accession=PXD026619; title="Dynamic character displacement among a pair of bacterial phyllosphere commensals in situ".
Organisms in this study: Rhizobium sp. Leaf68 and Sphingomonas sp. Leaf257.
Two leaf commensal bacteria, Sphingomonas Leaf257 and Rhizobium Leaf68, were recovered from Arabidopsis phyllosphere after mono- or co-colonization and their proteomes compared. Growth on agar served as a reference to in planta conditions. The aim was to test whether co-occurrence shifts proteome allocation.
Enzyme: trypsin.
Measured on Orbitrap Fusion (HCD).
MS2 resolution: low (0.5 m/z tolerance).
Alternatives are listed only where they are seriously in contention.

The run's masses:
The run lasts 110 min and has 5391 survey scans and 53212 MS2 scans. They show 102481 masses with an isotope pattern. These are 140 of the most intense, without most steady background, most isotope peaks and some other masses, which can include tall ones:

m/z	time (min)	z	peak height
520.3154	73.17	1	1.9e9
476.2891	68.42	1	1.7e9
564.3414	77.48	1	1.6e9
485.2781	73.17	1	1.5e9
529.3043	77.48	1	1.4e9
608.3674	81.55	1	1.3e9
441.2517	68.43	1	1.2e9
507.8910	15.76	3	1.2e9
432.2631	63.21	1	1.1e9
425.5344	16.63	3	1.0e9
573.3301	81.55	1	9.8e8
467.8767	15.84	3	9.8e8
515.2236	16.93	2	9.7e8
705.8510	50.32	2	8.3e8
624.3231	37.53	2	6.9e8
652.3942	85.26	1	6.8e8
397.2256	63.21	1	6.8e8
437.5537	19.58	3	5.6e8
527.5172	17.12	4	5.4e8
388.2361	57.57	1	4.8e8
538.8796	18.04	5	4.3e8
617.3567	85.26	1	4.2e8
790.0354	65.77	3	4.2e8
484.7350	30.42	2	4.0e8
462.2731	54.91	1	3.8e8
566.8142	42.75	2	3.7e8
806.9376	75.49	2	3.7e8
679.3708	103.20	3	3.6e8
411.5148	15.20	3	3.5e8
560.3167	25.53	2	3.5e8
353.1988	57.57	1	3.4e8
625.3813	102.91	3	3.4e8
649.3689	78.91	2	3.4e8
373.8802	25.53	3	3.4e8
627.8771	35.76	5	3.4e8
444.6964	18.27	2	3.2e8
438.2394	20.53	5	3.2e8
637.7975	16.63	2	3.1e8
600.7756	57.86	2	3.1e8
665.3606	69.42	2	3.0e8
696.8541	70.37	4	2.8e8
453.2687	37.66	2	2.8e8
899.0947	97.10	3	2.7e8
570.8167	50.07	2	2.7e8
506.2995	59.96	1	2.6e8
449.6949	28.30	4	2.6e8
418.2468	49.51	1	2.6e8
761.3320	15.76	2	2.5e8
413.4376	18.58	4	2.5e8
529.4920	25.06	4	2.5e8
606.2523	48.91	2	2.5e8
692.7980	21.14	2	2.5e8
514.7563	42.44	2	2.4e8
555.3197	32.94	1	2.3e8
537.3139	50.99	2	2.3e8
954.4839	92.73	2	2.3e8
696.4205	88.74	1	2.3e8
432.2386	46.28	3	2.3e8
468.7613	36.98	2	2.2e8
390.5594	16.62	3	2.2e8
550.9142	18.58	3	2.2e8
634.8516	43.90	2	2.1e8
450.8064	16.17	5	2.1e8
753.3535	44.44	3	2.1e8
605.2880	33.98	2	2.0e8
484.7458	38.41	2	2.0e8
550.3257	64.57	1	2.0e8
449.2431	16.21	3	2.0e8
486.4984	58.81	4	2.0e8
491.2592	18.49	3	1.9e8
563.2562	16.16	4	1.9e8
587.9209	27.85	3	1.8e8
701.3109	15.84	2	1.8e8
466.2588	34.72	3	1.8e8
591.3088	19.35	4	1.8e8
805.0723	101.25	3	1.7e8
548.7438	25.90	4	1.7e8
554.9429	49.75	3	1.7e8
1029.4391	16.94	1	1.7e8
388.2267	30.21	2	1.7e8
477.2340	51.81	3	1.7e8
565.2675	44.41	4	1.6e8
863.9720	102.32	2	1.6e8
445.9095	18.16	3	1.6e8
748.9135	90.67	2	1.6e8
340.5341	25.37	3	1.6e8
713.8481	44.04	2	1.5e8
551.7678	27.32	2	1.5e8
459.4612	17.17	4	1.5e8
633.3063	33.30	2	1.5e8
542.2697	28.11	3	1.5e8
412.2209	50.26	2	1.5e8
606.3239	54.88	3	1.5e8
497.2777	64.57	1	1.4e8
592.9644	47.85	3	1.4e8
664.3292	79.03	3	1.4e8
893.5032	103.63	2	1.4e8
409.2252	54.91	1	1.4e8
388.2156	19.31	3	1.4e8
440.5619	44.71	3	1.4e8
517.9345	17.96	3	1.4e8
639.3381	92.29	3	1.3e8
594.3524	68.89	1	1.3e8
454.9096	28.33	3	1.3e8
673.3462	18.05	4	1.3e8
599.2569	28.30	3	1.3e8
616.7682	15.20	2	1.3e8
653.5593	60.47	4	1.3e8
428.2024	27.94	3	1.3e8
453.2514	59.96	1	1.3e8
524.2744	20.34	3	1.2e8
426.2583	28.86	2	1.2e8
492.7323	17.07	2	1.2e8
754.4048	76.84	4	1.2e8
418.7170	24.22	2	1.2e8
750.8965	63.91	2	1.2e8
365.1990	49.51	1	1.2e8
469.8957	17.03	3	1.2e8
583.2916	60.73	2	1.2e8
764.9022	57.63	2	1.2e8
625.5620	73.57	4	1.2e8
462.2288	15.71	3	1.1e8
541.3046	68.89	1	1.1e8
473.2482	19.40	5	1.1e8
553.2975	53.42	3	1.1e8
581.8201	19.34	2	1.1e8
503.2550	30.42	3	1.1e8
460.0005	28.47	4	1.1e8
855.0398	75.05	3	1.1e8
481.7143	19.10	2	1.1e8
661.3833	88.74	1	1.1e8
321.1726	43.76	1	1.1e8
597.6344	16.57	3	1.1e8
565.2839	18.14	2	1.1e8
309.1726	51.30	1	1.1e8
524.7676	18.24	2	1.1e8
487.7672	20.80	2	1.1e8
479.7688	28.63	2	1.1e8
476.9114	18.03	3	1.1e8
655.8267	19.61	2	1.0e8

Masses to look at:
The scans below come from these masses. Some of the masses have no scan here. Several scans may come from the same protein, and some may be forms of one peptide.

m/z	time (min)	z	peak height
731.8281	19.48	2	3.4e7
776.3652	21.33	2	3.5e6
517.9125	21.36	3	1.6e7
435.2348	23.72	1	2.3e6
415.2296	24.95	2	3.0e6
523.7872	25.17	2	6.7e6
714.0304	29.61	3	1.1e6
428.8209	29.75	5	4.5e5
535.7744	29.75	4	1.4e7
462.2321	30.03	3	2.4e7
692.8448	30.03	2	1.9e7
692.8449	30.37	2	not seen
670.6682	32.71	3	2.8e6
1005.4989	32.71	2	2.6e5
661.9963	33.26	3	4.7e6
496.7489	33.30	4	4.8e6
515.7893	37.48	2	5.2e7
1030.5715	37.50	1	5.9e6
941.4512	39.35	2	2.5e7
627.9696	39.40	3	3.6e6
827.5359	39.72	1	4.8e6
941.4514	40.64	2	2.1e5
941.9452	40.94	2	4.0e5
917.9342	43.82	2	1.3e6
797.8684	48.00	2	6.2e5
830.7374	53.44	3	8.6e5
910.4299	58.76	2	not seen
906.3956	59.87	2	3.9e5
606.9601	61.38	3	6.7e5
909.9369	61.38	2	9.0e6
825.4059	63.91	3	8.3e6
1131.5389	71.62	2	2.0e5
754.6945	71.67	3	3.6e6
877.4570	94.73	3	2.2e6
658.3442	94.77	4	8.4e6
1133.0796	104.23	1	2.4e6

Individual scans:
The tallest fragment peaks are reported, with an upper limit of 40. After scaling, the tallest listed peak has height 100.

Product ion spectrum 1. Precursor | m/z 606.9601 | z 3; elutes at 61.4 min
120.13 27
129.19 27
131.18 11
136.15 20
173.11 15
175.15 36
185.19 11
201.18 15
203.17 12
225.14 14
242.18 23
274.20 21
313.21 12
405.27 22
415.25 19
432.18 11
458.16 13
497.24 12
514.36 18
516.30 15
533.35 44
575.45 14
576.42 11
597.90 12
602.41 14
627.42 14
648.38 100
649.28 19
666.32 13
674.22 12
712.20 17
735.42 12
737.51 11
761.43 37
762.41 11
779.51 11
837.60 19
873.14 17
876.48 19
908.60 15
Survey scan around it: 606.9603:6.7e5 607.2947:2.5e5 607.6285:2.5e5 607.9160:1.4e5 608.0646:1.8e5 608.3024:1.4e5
Best hit: IQASGGLSDNDIDQMVR
Conf.: 99%
Explained peaks: 175.15 = y1+; 274.20 = y2+; 405.27 = y3+; 203.17 = y3++; 533.35 = y4+; 648.38 = y5+; 761.43 = y6+; 876.48 = y7+; 242.18 = b2+; 313.21 = b3+; 514.36 = b6+; 627.42 = b7+; 415.25 = b9++; 516.30 = y4-NH3+; 225.14 = b2-NH3+; 497.24 = b6-NH3+; 649.28 = y5+ iso1; 762.41 = y6+ iso1

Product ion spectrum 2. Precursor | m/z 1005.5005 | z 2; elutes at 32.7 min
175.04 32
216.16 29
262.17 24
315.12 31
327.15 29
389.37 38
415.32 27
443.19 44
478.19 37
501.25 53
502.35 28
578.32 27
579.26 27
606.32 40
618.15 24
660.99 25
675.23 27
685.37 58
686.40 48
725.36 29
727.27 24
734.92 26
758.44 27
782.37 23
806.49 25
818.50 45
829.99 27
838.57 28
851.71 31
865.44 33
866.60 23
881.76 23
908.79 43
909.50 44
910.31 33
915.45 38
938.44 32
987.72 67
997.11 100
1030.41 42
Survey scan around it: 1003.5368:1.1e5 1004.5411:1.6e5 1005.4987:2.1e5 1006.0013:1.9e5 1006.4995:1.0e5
Best hit: KSQVYSTADDNQNAVTIR
Conf.: 90%
Explained peaks: 175.04 = y1+; 389.37 = y3+; 915.45 = y8+; 1030.41 = y9+; 216.16 = b2+; 443.19 = b4+; 606.32 = b5+; 865.44 = b8+; 327.15 = b3-NH3+; 675.23 = b6-H2O+; 415.32 = a4+; 578.32 = a5+; 866.60 = b8+ iso1

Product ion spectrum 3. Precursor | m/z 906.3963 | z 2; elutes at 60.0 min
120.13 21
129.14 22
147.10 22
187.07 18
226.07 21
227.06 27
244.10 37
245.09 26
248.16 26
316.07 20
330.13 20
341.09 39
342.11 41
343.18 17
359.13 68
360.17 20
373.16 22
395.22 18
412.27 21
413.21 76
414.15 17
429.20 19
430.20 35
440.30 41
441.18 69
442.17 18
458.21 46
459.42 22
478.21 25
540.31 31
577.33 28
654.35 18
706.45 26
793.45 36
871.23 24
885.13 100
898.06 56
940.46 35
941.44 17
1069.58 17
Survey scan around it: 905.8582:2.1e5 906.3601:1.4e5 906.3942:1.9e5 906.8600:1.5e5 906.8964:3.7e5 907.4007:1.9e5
Best hit: QDDVVDAEFSEVDDTK
Conf.: 99%
Explained peaks: 147.10 = y1+; 248.16 = y2+; 478.21 = y4+; 577.33 = y5+; 706.45 = y6+; 793.45 = y7+; 940.46 = y8+; 1069.58 = y9+; 244.10 = b2+; 359.13 = b3+; 458.21 = b4+; 129.14 = y1-H2O+; 226.07 = b2-H2O+; 227.06 = b2-NH3+; 341.09 = b3-H2O+; 342.11 = b3-NH3+; 441.18 = b4-NH3+; 540.31 = b5-NH3+; 654.35 = b6-H2O+; 430.20 = a4+; 120.13 = F immonium; 360.17 = b3+ iso1; 442.17 = b4-NH3+ iso1; 941.44 = y8+ iso1

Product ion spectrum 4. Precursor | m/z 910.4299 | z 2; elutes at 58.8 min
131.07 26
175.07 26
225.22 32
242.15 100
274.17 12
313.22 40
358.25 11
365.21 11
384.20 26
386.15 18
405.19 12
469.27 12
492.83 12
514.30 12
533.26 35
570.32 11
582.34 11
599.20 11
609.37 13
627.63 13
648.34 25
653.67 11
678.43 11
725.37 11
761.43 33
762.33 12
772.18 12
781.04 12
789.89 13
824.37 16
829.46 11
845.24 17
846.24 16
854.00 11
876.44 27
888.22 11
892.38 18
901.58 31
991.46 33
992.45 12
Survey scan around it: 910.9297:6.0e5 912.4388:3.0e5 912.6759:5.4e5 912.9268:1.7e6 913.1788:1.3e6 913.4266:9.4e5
Compared with scan 1, this peptide measures about 0.99 Da heavier. Shared peaks include scan 1's b6+, y1+, y2+, y3+, y4+, y5+, y6+ and y7+.
Best hit: IQASGGLSDN(+0.98)DIDQMVR
Conf.: 98%
Explained peaks: 175.07 = y1+; 274.17 = y2+; 405.19 = y3+; 533.26 = y4+; 648.34 = y5+; 761.43 = y6+; 876.44 = y7+; 991.46 = y8+; 789.89 = y15++; 854.00 = y16++; 242.15 = b2+; 313.22 = b3+; 514.30 = b6+; 829.46 = b9+; 781.04 = y15-H2O++; 225.22 = b2-NH3+; 609.37 = b7-H2O+; 901.58 = precursor-H2O++; 762.33 = y6+ iso1; 992.45 = y8+ iso1

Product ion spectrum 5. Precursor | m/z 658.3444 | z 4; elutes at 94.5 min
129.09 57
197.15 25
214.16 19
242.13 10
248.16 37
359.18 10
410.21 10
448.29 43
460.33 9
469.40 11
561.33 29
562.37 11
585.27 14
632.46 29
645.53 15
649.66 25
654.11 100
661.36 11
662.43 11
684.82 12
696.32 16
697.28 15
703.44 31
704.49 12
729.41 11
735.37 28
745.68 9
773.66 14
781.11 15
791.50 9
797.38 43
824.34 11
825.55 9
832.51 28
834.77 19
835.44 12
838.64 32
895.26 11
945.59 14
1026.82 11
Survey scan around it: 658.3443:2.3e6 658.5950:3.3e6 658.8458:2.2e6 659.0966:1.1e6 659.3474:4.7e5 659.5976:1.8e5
Best hit: QLADNGDKVD(+14.02)ASLKSEIEAAIAETK
Conf.: 50%
Alternative assignments: QLADNGDK(+14.02)VDASLKSEIEAAIAETK (prob. 20%); QLADNGD(+14.02)KVDASLKSEIEAAIAETK (prob. 10%)
Positional isomers that this scan does not fully resolve.
Explained peaks (top candidate): 248.16 = y2+; 448.29 = y4+; 561.33 = y5+; 632.46 = y6+; 703.44 = y7+; 832.51 = y8+; 945.59 = y9+; 645.53 = y12++; 745.68 = y14++; 781.11 = y15++; 895.26 = y17++; 773.66 = y22+++; 797.38 = y23+++; 242.13 = b2+; 129.09 = y1-H2O+; 410.21 = b4-H2O+; 696.32 = b7-H2O+; 824.34 = b8-H2O+; 214.16 = a2+; 735.37 = b14++ or y21+++; 654.11 = precursor-H2O++++; 562.37 = y5+ iso1; 704.49 = y7+ iso1

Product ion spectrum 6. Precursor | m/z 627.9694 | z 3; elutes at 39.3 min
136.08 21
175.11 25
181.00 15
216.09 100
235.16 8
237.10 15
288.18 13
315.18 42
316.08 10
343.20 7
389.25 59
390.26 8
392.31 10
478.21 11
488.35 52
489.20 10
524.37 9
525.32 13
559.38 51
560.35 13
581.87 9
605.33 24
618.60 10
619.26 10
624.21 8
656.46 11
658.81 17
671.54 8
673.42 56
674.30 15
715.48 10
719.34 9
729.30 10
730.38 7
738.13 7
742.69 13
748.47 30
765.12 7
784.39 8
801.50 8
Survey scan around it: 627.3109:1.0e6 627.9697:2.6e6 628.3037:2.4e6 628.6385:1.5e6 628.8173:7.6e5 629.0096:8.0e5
Against scan 2, the neutral mass is about 128.10 Da lighter. Shared peaks include that scan's y1+ and y3+. Shifted by that mass: that scan's b4+ to 315.18 (b3+ here), b5+ to 478.21 (b4+ here).
Best hit: SQVYSTADDNQNAVTIR
Conf.: 99%
Explained peaks: 175.11 = y1+; 288.18 = y2+; 389.25 = y3+; 488.35 = y4+; 559.38 = y5+; 673.42 = y6+; 801.50 = y7+; 216.09 = b2+; 315.18 = b3+; 478.21 = b4+; 605.33 = b11++; 719.34 = b7-H2O+; 784.39 = y14++ or y7-NH3+; 136.08 = Y immonium; 390.26 = y3+ iso1; 489.20 = y4+ iso1; 560.35 = y5+ iso1; 674.30 = y6+ iso1

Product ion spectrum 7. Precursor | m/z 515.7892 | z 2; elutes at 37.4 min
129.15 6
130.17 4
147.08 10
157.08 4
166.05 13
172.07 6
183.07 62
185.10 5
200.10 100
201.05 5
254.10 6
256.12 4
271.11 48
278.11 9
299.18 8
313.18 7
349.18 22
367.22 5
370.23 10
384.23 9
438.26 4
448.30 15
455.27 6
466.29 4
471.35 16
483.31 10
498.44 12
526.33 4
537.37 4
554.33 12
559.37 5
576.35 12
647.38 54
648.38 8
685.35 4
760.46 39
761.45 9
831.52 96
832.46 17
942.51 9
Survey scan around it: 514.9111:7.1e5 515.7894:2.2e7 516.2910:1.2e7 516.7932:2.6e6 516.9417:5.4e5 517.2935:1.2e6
Best hit: AQALAQVAMK
Conf.: 99%
Explained peaks: 147.08 = y1+; 278.11 = y2+; 349.18 = y3+; 448.30 = y4+; 576.35 = y5+; 647.38 = y6+; 760.46 = y7+; 831.52 = y8+; 200.10 = b2+; 271.11 = b3+; 384.23 = b4+; 455.27 = b5+; 129.15 = y1-H2O+; 559.37 = y5-NH3+; 942.51 = y9-NH3+; 183.07 = b2-NH3+; 254.10 = b3-NH3+; 367.22 = b4-NH3+; 438.26 = b5-NH3+; 172.07 = a2+; 648.38 = y6+ iso1; 761.45 = y7+ iso1; 832.46 = y8+ iso1

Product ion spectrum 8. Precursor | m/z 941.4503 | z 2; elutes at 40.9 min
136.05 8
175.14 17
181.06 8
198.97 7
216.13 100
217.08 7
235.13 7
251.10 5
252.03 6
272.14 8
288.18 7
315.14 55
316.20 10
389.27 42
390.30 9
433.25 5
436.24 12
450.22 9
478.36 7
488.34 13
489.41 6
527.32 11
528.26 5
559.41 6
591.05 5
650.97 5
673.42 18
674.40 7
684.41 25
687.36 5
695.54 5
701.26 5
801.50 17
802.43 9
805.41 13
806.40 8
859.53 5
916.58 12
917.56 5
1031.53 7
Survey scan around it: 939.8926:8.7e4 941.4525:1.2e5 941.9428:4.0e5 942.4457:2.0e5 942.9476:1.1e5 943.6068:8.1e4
The same neutral mass as scan 6, at another charge, but 2 min later. Shared peaks include scan 6's b4+, y1+, y2+, y3+, y4+, y5+, y6+ and y7+.
Best hit: SQVYSTADDNQNAVTIR
Conf.: 99%
Explained peaks: 175.14 = y1+; 288.18 = y2+; 389.27 = y3+; 488.34 = y4+; 559.41 = y5+; 673.42 = y6+; 801.50 = y7+; 216.13 = b2+; 315.14 = b3+; 478.36 = b4+; 198.97 = b2-NH3+; 450.22 = a4+; 136.05 = Y immonium; 390.30 = y3+ iso1; 674.40 = y6+ iso1; 802.43 = y7+ iso1

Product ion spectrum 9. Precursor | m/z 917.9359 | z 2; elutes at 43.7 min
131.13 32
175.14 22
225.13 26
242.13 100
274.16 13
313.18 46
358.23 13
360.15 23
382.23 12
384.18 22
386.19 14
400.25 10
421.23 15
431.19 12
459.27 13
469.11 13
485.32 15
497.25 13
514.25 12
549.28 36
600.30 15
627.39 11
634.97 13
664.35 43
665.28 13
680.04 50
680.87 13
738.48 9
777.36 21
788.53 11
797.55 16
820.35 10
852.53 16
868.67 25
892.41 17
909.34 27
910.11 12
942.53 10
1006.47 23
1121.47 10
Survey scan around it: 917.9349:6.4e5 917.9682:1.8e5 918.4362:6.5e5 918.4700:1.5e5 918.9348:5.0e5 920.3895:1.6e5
Against scan 1, this peptide measures about 16.00 Da heavier. Recurring here: scan 1's b2+, b3+, b6+, b7+, y1+ and y2+. Moved by the same mass: that scan's y3+ to 421.23, y4+ to 549.28, y5+ to 664.35, y6+ to 777.36, y7+ to 892.41.
Best hit: IQASGGLSDNDIDQM(+15.99)VR
Conf.: 99%
Explained peaks: 175.14 = y1+; 274.16 = y2+; 421.23 = y3+; 549.28 = y4+; 664.35 = y5+; 777.36 = y6+; 892.41 = y7+; 1006.47 = y8+; 1121.47 = y9+; 797.55 = y15++; 242.13 = b2+; 313.18 = b3+; 400.25 = b4+; 514.25 = b6+; 627.39 = b7+; 788.53 = y15-H2O++; 852.53 = y16-H2O++; 225.13 = b2-NH3+; 382.23 = b4-H2O+; 497.25 = b6-NH3+; 665.28 = y5+ iso1

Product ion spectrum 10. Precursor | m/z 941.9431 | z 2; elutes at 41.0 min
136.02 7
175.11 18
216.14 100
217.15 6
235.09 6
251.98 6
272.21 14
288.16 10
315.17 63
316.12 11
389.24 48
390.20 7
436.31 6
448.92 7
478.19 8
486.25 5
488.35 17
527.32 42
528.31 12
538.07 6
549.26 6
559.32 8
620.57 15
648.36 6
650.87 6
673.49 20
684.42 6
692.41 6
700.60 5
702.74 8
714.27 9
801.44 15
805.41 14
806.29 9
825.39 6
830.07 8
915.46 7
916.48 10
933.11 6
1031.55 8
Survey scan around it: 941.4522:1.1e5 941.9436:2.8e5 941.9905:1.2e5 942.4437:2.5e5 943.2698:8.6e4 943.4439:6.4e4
Against scan 6, the neutral mass is about 0.99 Da heavier. Recurring here: scan 6's b4+, y1+, y2+, y3+, y4+, y5+, y6+ and y7+.
Best hit: SQVYSTADDN(+0.98)QNAVTIR
Conf.: 95%
Explained peaks: 175.11 = y1+; 288.16 = y2+; 389.24 = y3+; 488.35 = y4+; 559.32 = y5+; 673.49 = y6+; 801.44 = y7+; 916.48 = y8+; 1031.55 = y9+; 216.14 = b2+; 315.17 = b3+; 478.19 = b4+; 650.87 = y12-H2O++; 825.39 = y15-H2O++; 648.36 = b6-H2O+; 933.11 = precursor-H2O++; 136.02 = Y immonium; 390.20 = y3+ iso1

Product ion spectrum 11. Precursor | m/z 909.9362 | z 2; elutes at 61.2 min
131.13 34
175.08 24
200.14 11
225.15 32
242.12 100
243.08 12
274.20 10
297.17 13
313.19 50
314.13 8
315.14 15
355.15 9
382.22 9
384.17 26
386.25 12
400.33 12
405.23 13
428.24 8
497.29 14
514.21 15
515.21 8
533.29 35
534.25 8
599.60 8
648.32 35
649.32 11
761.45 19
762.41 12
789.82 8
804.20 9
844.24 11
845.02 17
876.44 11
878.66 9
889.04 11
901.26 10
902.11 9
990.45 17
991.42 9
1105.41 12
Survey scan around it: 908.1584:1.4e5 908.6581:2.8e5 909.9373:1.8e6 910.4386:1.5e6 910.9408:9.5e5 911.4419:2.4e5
Same neutral mass as scan 1, at another charge and at about the same time. Shared peaks include scan 1's b6+, y1+, y2+, y3+, y4+, y5+, y6+ and y7+.
Best hit: IQASGGLSDNDIDQMVR
Conf.: 99%
Explained peaks: 175.08 = y1+; 274.20 = y2+; 405.23 = y3+; 533.29 = y4+; 648.32 = y5+; 761.45 = y6+; 876.44 = y7+; 990.45 = y8+; 1105.41 = y9+; 789.82 = y15++; 242.12 = b2+; 313.19 = b3+; 400.33 = b4+; 514.21 = b6+; 225.15 = b2-NH3+; 382.22 = b4-H2O+; 497.29 = b6-NH3+; 901.26 = precursor-H2O++; 534.25 = y4+ iso1; 649.32 = y5+ iso1; 762.41 = y6+ iso1; 991.42 = y8+ iso1

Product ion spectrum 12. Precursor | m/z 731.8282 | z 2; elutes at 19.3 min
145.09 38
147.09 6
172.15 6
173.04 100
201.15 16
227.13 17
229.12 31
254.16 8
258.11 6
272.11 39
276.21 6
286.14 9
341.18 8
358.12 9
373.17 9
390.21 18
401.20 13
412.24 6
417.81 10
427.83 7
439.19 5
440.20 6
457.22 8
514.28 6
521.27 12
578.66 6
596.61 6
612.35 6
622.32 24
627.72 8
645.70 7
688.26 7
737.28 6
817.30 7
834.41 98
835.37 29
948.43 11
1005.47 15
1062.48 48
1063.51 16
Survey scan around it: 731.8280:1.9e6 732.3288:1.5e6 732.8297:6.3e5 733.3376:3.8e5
Best hit: TAVEGGNPDTMNEK
Conf.: 99%
Explained peaks: 147.09 = y1+; 276.21 = y2+; 390.21 = y3+; 521.27 = y4+; 622.32 = y5+; 737.28 = y6+; 834.41 = y7+; 417.81 = y7++; 948.43 = y8+; 1005.47 = y9+; 1062.48 = y10+; 173.04 = b2+; 272.11 = b3+; 401.20 = b4+; 258.11 = y2-H2O+; 817.30 = y7-NH3+; 254.16 = b3-H2O+; 440.20 = b5-H2O+; 612.35 = b7-NH3+; 145.09 = a2+; 373.17 = y3-NH3+ or a4+; 835.37 = y7+ iso1; 1063.51 = y10+ iso1

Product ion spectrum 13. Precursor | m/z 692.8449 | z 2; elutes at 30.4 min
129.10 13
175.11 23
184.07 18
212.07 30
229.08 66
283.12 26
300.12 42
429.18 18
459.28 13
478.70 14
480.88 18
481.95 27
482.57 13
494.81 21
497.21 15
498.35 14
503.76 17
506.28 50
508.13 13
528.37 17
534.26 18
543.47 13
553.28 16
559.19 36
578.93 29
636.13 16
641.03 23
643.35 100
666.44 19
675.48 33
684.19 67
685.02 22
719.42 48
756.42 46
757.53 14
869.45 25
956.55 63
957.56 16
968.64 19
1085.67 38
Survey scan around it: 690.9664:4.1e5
Best hit: NNAESLIHTTER
Conf.: 99%
Explained peaks: 175.11 = y1+; 506.28 = y4+; 643.35 = y5+; 756.42 = y6+; 869.45 = y7+; 956.55 = y8+; 478.70 = y8++; 1085.67 = y9+; 543.47 = y9++; 578.93 = y10++; 636.13 = y11++; 229.08 = b2+; 300.12 = b3+; 429.18 = b4+; 534.26 = y9-H2O++; 212.07 = b2-NH3+; 283.12 = b3-NH3+; 684.19 = precursor-H2O++; 757.53 = y6+ iso1; 957.56 = y8+ iso1

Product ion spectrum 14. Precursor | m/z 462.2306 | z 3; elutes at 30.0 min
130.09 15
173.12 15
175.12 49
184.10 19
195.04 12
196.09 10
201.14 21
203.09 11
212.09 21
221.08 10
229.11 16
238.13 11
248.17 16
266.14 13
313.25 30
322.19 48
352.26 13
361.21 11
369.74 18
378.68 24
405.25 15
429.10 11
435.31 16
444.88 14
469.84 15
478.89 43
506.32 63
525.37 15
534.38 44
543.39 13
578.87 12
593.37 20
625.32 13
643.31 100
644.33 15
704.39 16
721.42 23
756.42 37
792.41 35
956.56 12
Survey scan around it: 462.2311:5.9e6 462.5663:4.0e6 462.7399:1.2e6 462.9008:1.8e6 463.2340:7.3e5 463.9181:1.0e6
The same neutral mass as scan 13, in a different charge state and at about the same time. Recurring here: scan 13's y1+, y4+, y5+, y6+, y8+, y8++, y9++ and y10++.
Best hit: NNAESLIHTTER
Conf.: 99%
Explained peaks: 175.12 = y1+; 405.25 = y3+; 203.09 = y3++; 506.32 = y4+; 643.31 = y5+; 322.19 = y5++; 756.42 = y6+; 378.68 = y6++; 435.31 = y7++; 956.56 = y8+; 478.89 = y8++; 543.39 = y9++; 578.87 = y10++; 229.11 = b2+; 429.10 = b4+; 625.32 = y5-H2O+; 369.74 = y6-H2O++; 469.84 = y8-H2O++; 534.38 = y9-H2O++; 212.09 = b2-NH3+; 201.14 = a2+; 644.33 = y5+ iso1

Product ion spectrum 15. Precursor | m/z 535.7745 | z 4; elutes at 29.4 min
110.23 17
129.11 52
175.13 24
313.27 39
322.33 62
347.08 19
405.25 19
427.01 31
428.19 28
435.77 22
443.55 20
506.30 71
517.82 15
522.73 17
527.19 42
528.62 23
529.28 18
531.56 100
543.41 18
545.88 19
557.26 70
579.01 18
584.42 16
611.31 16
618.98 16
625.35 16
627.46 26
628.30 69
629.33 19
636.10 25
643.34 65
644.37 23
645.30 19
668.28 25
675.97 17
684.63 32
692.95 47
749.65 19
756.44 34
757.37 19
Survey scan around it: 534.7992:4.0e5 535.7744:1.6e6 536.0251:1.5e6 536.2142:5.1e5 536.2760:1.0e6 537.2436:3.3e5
Compared with scan 13, the neutral mass is about 755.39 Da heavier. Shared peaks include that scan's y1+, y4+, y5+, y9++ and y10++.
Best hit: RAEAEAKNNAESLIHTTER
Conf.: 99%
Explained peaks: 175.13 = y1+; 405.25 = y3+; 506.30 = y4+; 643.34 = y5+; 322.33 = y5++; 543.41 = y9++; 579.01 = y10++; 557.26 = b5+; 628.30 = b6+; 749.65 = b14++; 545.88 = b15+++; 625.35 = y5-H2O+; 611.31 = b6-NH3+; 129.11 = a1+; 528.62 = b10++ or y14+++; 636.10 = y11++ or b12++; 692.95 = y12++ or b13++; 756.44 = y6+ or b7+; 531.56 = precursor-H2O++++; 110.23 = H immonium; 629.33 = b6+ iso1; 644.37 = y5+ iso1

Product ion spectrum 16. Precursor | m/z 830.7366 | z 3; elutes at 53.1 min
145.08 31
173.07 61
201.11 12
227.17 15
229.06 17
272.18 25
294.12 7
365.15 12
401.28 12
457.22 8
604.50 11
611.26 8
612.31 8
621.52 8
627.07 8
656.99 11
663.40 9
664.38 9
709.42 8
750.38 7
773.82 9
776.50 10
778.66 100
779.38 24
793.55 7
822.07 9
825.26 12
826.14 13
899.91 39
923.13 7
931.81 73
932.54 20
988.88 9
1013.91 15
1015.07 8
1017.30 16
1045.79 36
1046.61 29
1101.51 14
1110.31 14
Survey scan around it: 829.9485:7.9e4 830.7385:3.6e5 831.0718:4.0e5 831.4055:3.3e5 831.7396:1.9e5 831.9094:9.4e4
Compared with scan 12, the neutral mass is about 1027.55 Da heavier. Recurring here: that scan's b2+, b3+ and b4+. Shifted by that mass, divided by the ion's charge: that scan's y7++ to 931.81 (y17++ here).
Best hit: TAVEGGNPDTMNEKAQALAQVAM(+15.99)K
Conf.: 99%
Explained peaks: 294.12 = y2+; 365.15 = y3+; 663.40 = y6+; 776.50 = y7+; 1046.61 = y10+; 931.81 = y17++; 621.52 = y17+++; 988.88 = y18++; 1017.30 = y19++; 1045.79 = y20++; 1110.31 = y21++; 173.07 = b2+; 272.18 = b3+; 401.28 = b4+; 201.11 = b4++; 1013.91 = b20++; 611.26 = b7-H2O+; 145.08 = a2+; 709.42 = y13++ or b8-NH3+; 1101.51 = y21-NH3++ or y21-H2O++

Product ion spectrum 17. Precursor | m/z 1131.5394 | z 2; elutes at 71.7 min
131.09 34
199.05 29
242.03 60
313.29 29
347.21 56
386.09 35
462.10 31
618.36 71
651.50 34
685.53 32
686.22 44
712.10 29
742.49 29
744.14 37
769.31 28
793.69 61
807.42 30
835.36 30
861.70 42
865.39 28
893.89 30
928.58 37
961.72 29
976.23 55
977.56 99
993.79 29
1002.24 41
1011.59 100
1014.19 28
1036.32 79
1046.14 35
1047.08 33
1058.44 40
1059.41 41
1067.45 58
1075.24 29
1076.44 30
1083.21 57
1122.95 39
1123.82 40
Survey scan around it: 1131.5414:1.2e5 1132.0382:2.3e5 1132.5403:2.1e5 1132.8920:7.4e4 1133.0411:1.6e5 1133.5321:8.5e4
Against scan 1, the neutral mass is about 443.21 Da heavier. Recurring here: scan 1's b2+ and b3+. Moved by the same mass: that scan's y1+ to 618.36 (y5+ here), y4+ to 976.23 (y8+ here).
Best hit: IQASGGLSDNDIDQMVRDAEK
Conf.: 90%
Explained peaks: 347.21 = y3+; 462.10 = y4+; 618.36 = y5+; 976.23 = y8+; 1075.24 = y20++; 242.03 = b2+; 313.29 = b3+; 1058.44 = b11+; 993.79 = b19++

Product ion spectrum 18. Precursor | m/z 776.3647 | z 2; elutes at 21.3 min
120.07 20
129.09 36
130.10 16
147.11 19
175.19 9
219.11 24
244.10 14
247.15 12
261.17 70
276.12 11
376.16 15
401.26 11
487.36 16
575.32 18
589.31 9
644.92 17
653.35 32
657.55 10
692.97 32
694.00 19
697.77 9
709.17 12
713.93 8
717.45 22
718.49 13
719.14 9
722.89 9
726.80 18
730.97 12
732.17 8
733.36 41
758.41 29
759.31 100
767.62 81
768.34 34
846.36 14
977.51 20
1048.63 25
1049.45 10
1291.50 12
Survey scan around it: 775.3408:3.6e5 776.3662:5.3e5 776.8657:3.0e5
Best hit: VFQGEREMAQDNK
Conf.: 99%
Explained peaks: 147.11 = y1+; 261.17 = y2+; 376.16 = y3+; 575.32 = y5+; 653.35 = y11++; 726.80 = y12++; 247.15 = b2+; 717.45 = b6+; 846.36 = b7+; 977.51 = b8+; 1048.63 = b9+; 1291.50 = b11+; 129.09 = y1-H2O+; 244.10 = y2-NH3+; 219.11 = a2+; 487.36 = y8-H2O++ or y4-NH3+; 767.62 = precursor-H2O++; 768.34 = precursor-NH3++; 120.07 = F immonium; 1049.45 = b9+ iso1

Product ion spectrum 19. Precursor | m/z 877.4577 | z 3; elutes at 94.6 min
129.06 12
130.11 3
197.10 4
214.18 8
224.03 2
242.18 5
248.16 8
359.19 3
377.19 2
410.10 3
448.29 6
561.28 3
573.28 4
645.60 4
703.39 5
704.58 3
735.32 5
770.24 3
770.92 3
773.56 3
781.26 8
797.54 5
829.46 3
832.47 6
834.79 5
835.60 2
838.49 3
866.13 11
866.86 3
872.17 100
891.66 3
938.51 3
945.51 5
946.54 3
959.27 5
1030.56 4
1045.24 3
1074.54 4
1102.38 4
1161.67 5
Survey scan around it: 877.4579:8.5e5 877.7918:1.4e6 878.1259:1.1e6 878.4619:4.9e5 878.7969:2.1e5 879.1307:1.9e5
Best hit: QLADNGD(+14.02)KVDASLKSEIEAAIAETK
Conf.: 55%
Alternative assignments: QLADNGDK(+14.02)VDASLKSEIEAAIAETK (prob. 20%); QLADNGDKVD(+14.02)ASLKSEIEAAIAETK (prob. 5%); QLAD(+14.02)NGDKVDASLKSEIEAAIAETK (prob. 5%)
Positional isomers that this scan does not fully resolve.
Explained peaks (top candidate): 248.16 = y2+; 377.19 = y3+; 448.29 = y4+; 561.28 = y5+; 703.39 = y7+; 832.47 = y8+; 945.51 = y9+; 1074.54 = y10+; 1161.67 = y11+; 645.60 = y12++; 781.26 = y15++; 1045.24 = y20++; 242.18 = b2+; 129.06 = y1-H2O+; 359.19 = y3-H2O+; 938.51 = b9-NH3+; 214.18 = a2+; 704.58 = y7+ iso1; 946.54 = y9+ iso1

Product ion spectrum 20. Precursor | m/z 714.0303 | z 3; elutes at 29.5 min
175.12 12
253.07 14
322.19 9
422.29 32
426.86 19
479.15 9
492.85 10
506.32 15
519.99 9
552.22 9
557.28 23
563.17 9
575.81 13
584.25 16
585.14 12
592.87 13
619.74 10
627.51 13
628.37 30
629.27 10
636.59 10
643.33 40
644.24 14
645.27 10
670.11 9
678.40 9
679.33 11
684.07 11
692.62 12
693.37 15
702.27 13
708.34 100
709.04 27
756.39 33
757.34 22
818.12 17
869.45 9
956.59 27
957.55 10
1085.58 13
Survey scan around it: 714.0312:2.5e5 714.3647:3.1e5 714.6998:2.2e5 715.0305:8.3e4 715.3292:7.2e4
Same neutral mass as scan 15, at another charge and at about the same time. Shared peaks include that scan's b5+, b6+, y1+, y4+, y5+ and y5++.
Best hit: RAEAEAKNNAESLIHTTER
Conf.: 99%
Explained peaks: 175.12 = y1+; 506.32 = y4+; 643.33 = y5+; 322.19 = y5++; 869.45 = y7+; 956.59 = y8+; 1085.58 = y9+; 557.28 = b5+; 628.37 = b6+; 492.85 = b9++; 592.87 = b11++; 636.59 = b12++; 818.12 = b15++; 584.25 = b11-NH3++ or b11-H2O++; 627.51 = b12-H2O++ or y11-NH3++; 684.07 = b13-H2O++ or y12-H2O++; 756.39 = y6+ or b7+; 708.34 = precursor-H2O+++; 629.27 = b6+ iso1; 644.24 = y5+ iso1; 957.55 = y8+ iso1

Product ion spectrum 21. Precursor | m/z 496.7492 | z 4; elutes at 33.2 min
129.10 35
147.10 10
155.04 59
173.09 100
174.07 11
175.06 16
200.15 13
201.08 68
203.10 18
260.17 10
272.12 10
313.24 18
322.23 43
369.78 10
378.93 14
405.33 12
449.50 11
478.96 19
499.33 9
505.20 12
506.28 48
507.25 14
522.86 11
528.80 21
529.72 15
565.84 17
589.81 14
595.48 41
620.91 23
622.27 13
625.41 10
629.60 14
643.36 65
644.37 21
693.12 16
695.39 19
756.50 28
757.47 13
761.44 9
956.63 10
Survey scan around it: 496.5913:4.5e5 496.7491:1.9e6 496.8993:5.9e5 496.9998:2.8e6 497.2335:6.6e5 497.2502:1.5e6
Against scan 15, this peptide measures about 156.10 Da lighter. Recurring here: scan 15's y1+, y3+, y4+, y5+ and y5++.
Best hit: AEAEAKNNAESLIHTTER
Conf.: 99%
Explained peaks: 175.06 = y1+; 405.33 = y3+; 203.10 = y3++; 506.28 = y4+; 643.36 = y5+; 322.23 = y5++; 756.50 = y6+; 378.93 = y6++; 956.63 = y8+; 478.96 = y8++; 693.12 = y12++; 505.20 = y13+++; 528.80 = y14+++; 595.48 = y16+++; 201.08 = b2+; 272.12 = b3+; 625.41 = y5-H2O+; 173.09 = a2+; 507.25 = y4+ iso1; 644.37 = y5+ iso1; 757.47 = y6+ iso1

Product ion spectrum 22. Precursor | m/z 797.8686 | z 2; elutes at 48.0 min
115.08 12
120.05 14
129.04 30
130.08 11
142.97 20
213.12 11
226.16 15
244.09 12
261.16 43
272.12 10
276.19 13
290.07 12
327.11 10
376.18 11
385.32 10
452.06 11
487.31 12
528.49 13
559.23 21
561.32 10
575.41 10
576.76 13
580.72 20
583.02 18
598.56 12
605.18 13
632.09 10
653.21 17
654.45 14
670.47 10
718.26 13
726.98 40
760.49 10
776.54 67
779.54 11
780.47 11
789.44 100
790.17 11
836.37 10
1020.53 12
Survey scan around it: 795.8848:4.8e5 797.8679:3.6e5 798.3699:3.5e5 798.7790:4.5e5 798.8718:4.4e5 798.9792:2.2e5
Relative to scan 18, this peptide measures about 43.01 Da heavier. Shared peaks include that scan's y2+, y3+, y5+, y11++ and y12++. Shifted by that mass: that scan's b2+ to 290.07, b6+ to 760.49, b8+ to 1020.53.
Best hit: (+43.01)-VFQGEREMAQDNK
Conf.: 85%
Explained peaks: 261.16 = y2+; 376.18 = y3+; 575.41 = y5+; 653.21 = y11++; 726.98 = y12++; 142.97 = b1+; 290.07 = b2+; 760.49 = b6+; 1020.53 = b8+; 129.04 = y1-H2O+; 244.09 = y2-NH3+; 272.12 = b2-H2O+; 115.08 = a1+; 487.31 = y8-H2O++ or y4-NH3+; 120.05 = F immonium

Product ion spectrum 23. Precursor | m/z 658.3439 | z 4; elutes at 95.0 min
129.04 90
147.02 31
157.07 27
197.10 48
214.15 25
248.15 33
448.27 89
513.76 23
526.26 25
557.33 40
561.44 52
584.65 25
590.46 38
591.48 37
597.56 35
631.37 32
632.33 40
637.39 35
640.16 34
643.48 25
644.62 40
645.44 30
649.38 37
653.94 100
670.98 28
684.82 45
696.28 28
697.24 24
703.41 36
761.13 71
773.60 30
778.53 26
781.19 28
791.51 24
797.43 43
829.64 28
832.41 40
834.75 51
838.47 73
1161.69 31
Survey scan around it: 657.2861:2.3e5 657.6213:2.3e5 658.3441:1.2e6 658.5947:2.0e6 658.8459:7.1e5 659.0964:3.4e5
Best hit: unidentified

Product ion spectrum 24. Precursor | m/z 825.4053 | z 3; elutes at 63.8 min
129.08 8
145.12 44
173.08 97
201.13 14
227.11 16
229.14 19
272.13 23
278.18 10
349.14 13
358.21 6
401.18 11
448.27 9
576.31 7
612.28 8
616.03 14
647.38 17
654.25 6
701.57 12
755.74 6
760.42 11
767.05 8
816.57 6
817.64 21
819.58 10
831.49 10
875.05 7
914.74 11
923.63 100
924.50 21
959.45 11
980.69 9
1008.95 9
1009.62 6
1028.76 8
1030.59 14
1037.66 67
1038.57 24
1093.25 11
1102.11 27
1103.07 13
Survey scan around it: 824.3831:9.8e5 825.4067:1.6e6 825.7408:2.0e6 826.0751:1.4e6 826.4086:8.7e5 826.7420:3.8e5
Compared with scan 16, the neutral mass is about 15.99 Da lighter. Recurring here: scan 16's b2+, b3+, b4+ and b4++. Shifted by that mass: that scan's y2+ to 278.18, y3+ to 349.14, y6+ to 647.38, y7+ to 760.42, y10+ to 1030.59.
Best hit: TAVEGGNPDTMNEKAQALAQVAMK
Conf.: 99%
Explained peaks: 278.18 = y2+; 349.14 = y3+; 448.27 = y4+; 576.31 = y5+; 647.38 = y6+; 760.42 = y7+; 831.49 = y8+; 959.45 = y9+; 1030.59 = y10+; 701.57 = y13++; 767.05 = y14++; 817.64 = y15++; 875.05 = y16++; 923.63 = y17++; 616.03 = y17+++; 980.69 = y18++; 654.25 = y18+++; 1008.95 = y19++; 1037.66 = y20++; 1102.11 = y21++; 173.08 = b2+; 272.13 = b3+; 401.18 = b4+; 201.13 = b4++; 129.08 = y1-H2O+; 1093.25 = y21-H2O++; 612.28 = b7-NH3+; 145.12 = a2+; 914.74 = b18++ or y17-H2O++; 819.58 = precursor-H2O+++

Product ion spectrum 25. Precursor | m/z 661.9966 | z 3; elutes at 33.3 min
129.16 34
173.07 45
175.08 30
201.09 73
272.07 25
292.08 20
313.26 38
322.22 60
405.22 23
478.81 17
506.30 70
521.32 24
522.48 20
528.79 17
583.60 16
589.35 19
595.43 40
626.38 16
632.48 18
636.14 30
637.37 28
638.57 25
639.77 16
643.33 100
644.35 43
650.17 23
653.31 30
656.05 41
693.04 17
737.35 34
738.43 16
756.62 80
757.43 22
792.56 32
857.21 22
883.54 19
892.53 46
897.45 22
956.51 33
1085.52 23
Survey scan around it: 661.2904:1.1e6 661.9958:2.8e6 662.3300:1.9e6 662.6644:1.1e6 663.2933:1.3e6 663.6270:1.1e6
The same neutral mass as scan 21, in a different charge state and at about the same time. Recurring here: that scan's y4+, y5+, y5++, y8+, y8++, y12++, y14+++ and y16+++.
Best hit: AEAEAKNNAESLIHTTER
Conf.: 99%
Explained peaks: 175.08 = y1+; 405.22 = y3+; 506.30 = y4+; 643.33 = y5+; 322.22 = y5++; 956.51 = y8+; 478.81 = y8++; 1085.52 = y9+; 636.14 = y11++; 693.04 = y12++; 792.56 = y14++; 528.79 = y14+++; 857.21 = y15++; 892.53 = y16++; 595.43 = y16+++; 201.09 = b2+; 272.07 = b3+; 626.38 = y5-NH3+; 883.54 = y16-H2O++; 173.07 = a2+; 756.62 = y13++ or y6+; 656.05 = precursor-H2O+++; 644.35 = y5+ iso1

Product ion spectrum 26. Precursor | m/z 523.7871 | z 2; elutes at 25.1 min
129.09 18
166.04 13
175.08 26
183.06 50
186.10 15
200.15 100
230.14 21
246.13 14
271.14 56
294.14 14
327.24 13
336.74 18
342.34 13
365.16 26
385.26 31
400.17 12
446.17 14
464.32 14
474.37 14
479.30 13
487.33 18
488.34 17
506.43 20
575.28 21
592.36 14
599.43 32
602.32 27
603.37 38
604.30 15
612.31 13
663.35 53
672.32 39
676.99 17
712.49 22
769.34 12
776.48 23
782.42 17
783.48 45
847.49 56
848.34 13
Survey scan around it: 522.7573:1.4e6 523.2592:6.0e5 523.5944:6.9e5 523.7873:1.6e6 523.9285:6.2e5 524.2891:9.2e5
Relative to scan 7, the neutral mass is about 16.00 Da heavier. The peaks in common include that scan's b2+ and b3+. Shifted by that mass: that scan's y2+ to 294.14, y3+ to 365.16, y4+ to 464.32, y5+ to 592.36, y6+ to 663.35.
Best hit: AQALAQVAM(+15.99)K
Conf.: 99%
Explained peaks: 294.14 = y2+; 365.16 = y3+; 464.32 = y4+; 592.36 = y5+; 663.35 = y6+; 776.48 = y7+; 847.49 = y8+; 200.15 = b2+; 271.14 = b3+; 129.09 = y1-H2O+; 446.17 = y4-H2O+; 575.28 = y5-NH3+; 183.06 = b2-NH3+; 848.34 = y8+ iso1

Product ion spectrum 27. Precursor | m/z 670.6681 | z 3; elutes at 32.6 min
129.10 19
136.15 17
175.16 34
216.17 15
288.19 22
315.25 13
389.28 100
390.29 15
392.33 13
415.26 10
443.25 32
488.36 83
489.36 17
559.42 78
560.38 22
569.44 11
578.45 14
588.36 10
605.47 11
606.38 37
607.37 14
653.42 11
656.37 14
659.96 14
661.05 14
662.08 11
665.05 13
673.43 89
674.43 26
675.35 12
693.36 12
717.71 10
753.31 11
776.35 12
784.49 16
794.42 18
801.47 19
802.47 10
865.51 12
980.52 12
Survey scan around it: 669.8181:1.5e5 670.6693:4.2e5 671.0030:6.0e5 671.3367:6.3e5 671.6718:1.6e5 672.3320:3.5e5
The same neutral mass as scan 2, in a different charge state and at about the same time. Recurring here: scan 2's b2+, b4+, b5+, b8+, y1+ and y3+.
Best hit: KSQVYSTADDNQNAVTIR
Conf.: 99%
Explained peaks: 175.16 = y1+; 288.19 = y2+; 389.28 = y3+; 488.36 = y4+; 559.42 = y5+; 673.43 = y6+; 801.47 = y7+; 216.17 = b2+; 443.25 = b4+; 606.38 = b5+; 693.36 = b6+; 794.42 = b7+; 865.51 = b8+; 980.52 = b9+; 605.47 = b11++; 656.37 = y6-NH3+; 588.36 = b5-H2O+; 415.26 = a4+; 776.35 = b7-H2O+ or y14-NH3++; 784.49 = y14++ or y7-NH3+; 665.05 = precursor-H2O+++; 136.15 = Y immonium; 390.29 = y3+ iso1; 489.36 = y4+ iso1; 560.38 = y5+ iso1; 607.37 = b5+ iso1; 674.43 = y6+ iso1; 802.47 = y7+ iso1

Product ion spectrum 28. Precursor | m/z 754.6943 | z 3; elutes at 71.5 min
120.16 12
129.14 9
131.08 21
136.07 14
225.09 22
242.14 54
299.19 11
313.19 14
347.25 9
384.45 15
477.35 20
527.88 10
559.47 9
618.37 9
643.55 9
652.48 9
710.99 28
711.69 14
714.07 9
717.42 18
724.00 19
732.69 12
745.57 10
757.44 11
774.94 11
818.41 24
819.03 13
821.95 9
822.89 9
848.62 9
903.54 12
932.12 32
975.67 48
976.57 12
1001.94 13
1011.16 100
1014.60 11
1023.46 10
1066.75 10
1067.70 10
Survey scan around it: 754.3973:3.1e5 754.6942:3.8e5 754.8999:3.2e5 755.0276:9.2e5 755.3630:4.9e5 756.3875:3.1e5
Same neutral mass as scan 17, at another charge and at about the same time. The peaks in common include that scan's b2+, b3+, y3+ and y5+.
Best hit: IQASGGLSDNDIDQMVRDAEK
Conf.: 99%
Explained peaks: 347.25 = y3+; 618.37 = y5+; 848.62 = y7+; 774.94 = y13++; 818.41 = y14++; 903.54 = y16++; 932.12 = y17++; 975.67 = y18++; 1011.16 = y19++; 242.14 = b2+; 313.19 = b3+; 129.14 = y1-H2O+; 225.09 = b2-NH3+; 717.42 = y6+ or y12++

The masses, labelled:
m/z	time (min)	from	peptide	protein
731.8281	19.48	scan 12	TAVEGGNPDTMNEK	dnaK
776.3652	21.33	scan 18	VFQGEREMAQDNK	dnaK
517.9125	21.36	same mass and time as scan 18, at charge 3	VFQGEREMAQDNK	dnaK
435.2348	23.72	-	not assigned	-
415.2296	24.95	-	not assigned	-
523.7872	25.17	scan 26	AQALAQVAM(+15.99)K	dnaK
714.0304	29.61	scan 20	RAEAEAKNNAESLIHTTER	dnaK
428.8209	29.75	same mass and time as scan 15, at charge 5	RAEAEAKNNAESLIHTTER	dnaK
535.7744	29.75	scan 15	RAEAEAKNNAESLIHTTER	dnaK
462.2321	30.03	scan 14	NNAESLIHTTER	dnaK
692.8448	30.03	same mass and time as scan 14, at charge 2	NNAESLIHTTER	dnaK
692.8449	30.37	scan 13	NNAESLIHTTER	dnaK
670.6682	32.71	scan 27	KSQVYSTADDNQNAVTIR	dnaK
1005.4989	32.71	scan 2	KSQVYSTADDNQNAVTIR	dnaK
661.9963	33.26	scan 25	AEAEAKNNAESLIHTTER	dnaK
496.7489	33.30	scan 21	AEAEAKNNAESLIHTTER	dnaK
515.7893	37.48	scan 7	AQALAQVAMK	dnaK
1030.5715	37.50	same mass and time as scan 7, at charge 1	AQALAQVAMK	dnaK
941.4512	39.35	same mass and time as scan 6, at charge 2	SQVYSTADDNQNAVTIR	dnaK
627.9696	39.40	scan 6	SQVYSTADDNQNAVTIR	dnaK
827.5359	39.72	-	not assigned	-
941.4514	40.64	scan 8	SQVYSTADDNQNAVTIR	dnaK
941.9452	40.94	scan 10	SQVYSTADDN(+0.98)QNAVTIR	dnaK
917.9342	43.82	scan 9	IQASGGLSDNDIDQM(+15.99)VR	dnaK
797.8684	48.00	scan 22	(+43.01)-VFQGEREMAQDNK	dnaK
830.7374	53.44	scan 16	TAVEGGNPDTMNEKAQALAQVAM(+15.99)K	dnaK
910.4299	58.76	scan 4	IQASGGLSDN(+0.98)DIDQMVR	dnaK
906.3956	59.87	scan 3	QDDVVDAEFSEVDDTK	dnaK
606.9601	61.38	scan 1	IQASGGLSDNDIDQMVR	dnaK
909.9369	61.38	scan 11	IQASGGLSDNDIDQMVR	dnaK
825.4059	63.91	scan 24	TAVEGGNPDTMNEKAQALAQVAMK	dnaK
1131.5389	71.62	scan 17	IQASGGLSDNDIDQMVRDAEK	dnaK
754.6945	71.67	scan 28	IQASGGLSDNDIDQMVRDAEK	dnaK
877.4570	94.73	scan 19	QLADNGD(+14.02)KVDASLKSEIEAAIAETK (site uncertain)	dnaK
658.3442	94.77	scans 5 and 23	QLADNGDKVD(+14.02)ASLKSEIEAAIAETK (uncertain)	dnaK, if the peptide is right
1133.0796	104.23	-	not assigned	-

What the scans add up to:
- Scans 1, 2, 3, 4, 6, 7, 8, 9, 10, 11, 12, 13, 14, 15, 16, 17, 18, 19, 20, 21, 22, 24, 25, 26, 27 and 28: 13 peptides of Chaperone protein DnaK (dnaK, A0A147J436, Sphingomonas sanguinis). These scans cover residues 417-447, 496-516, 525-592 and 617-632 of its 632 residues. Scan 5 may belong here too.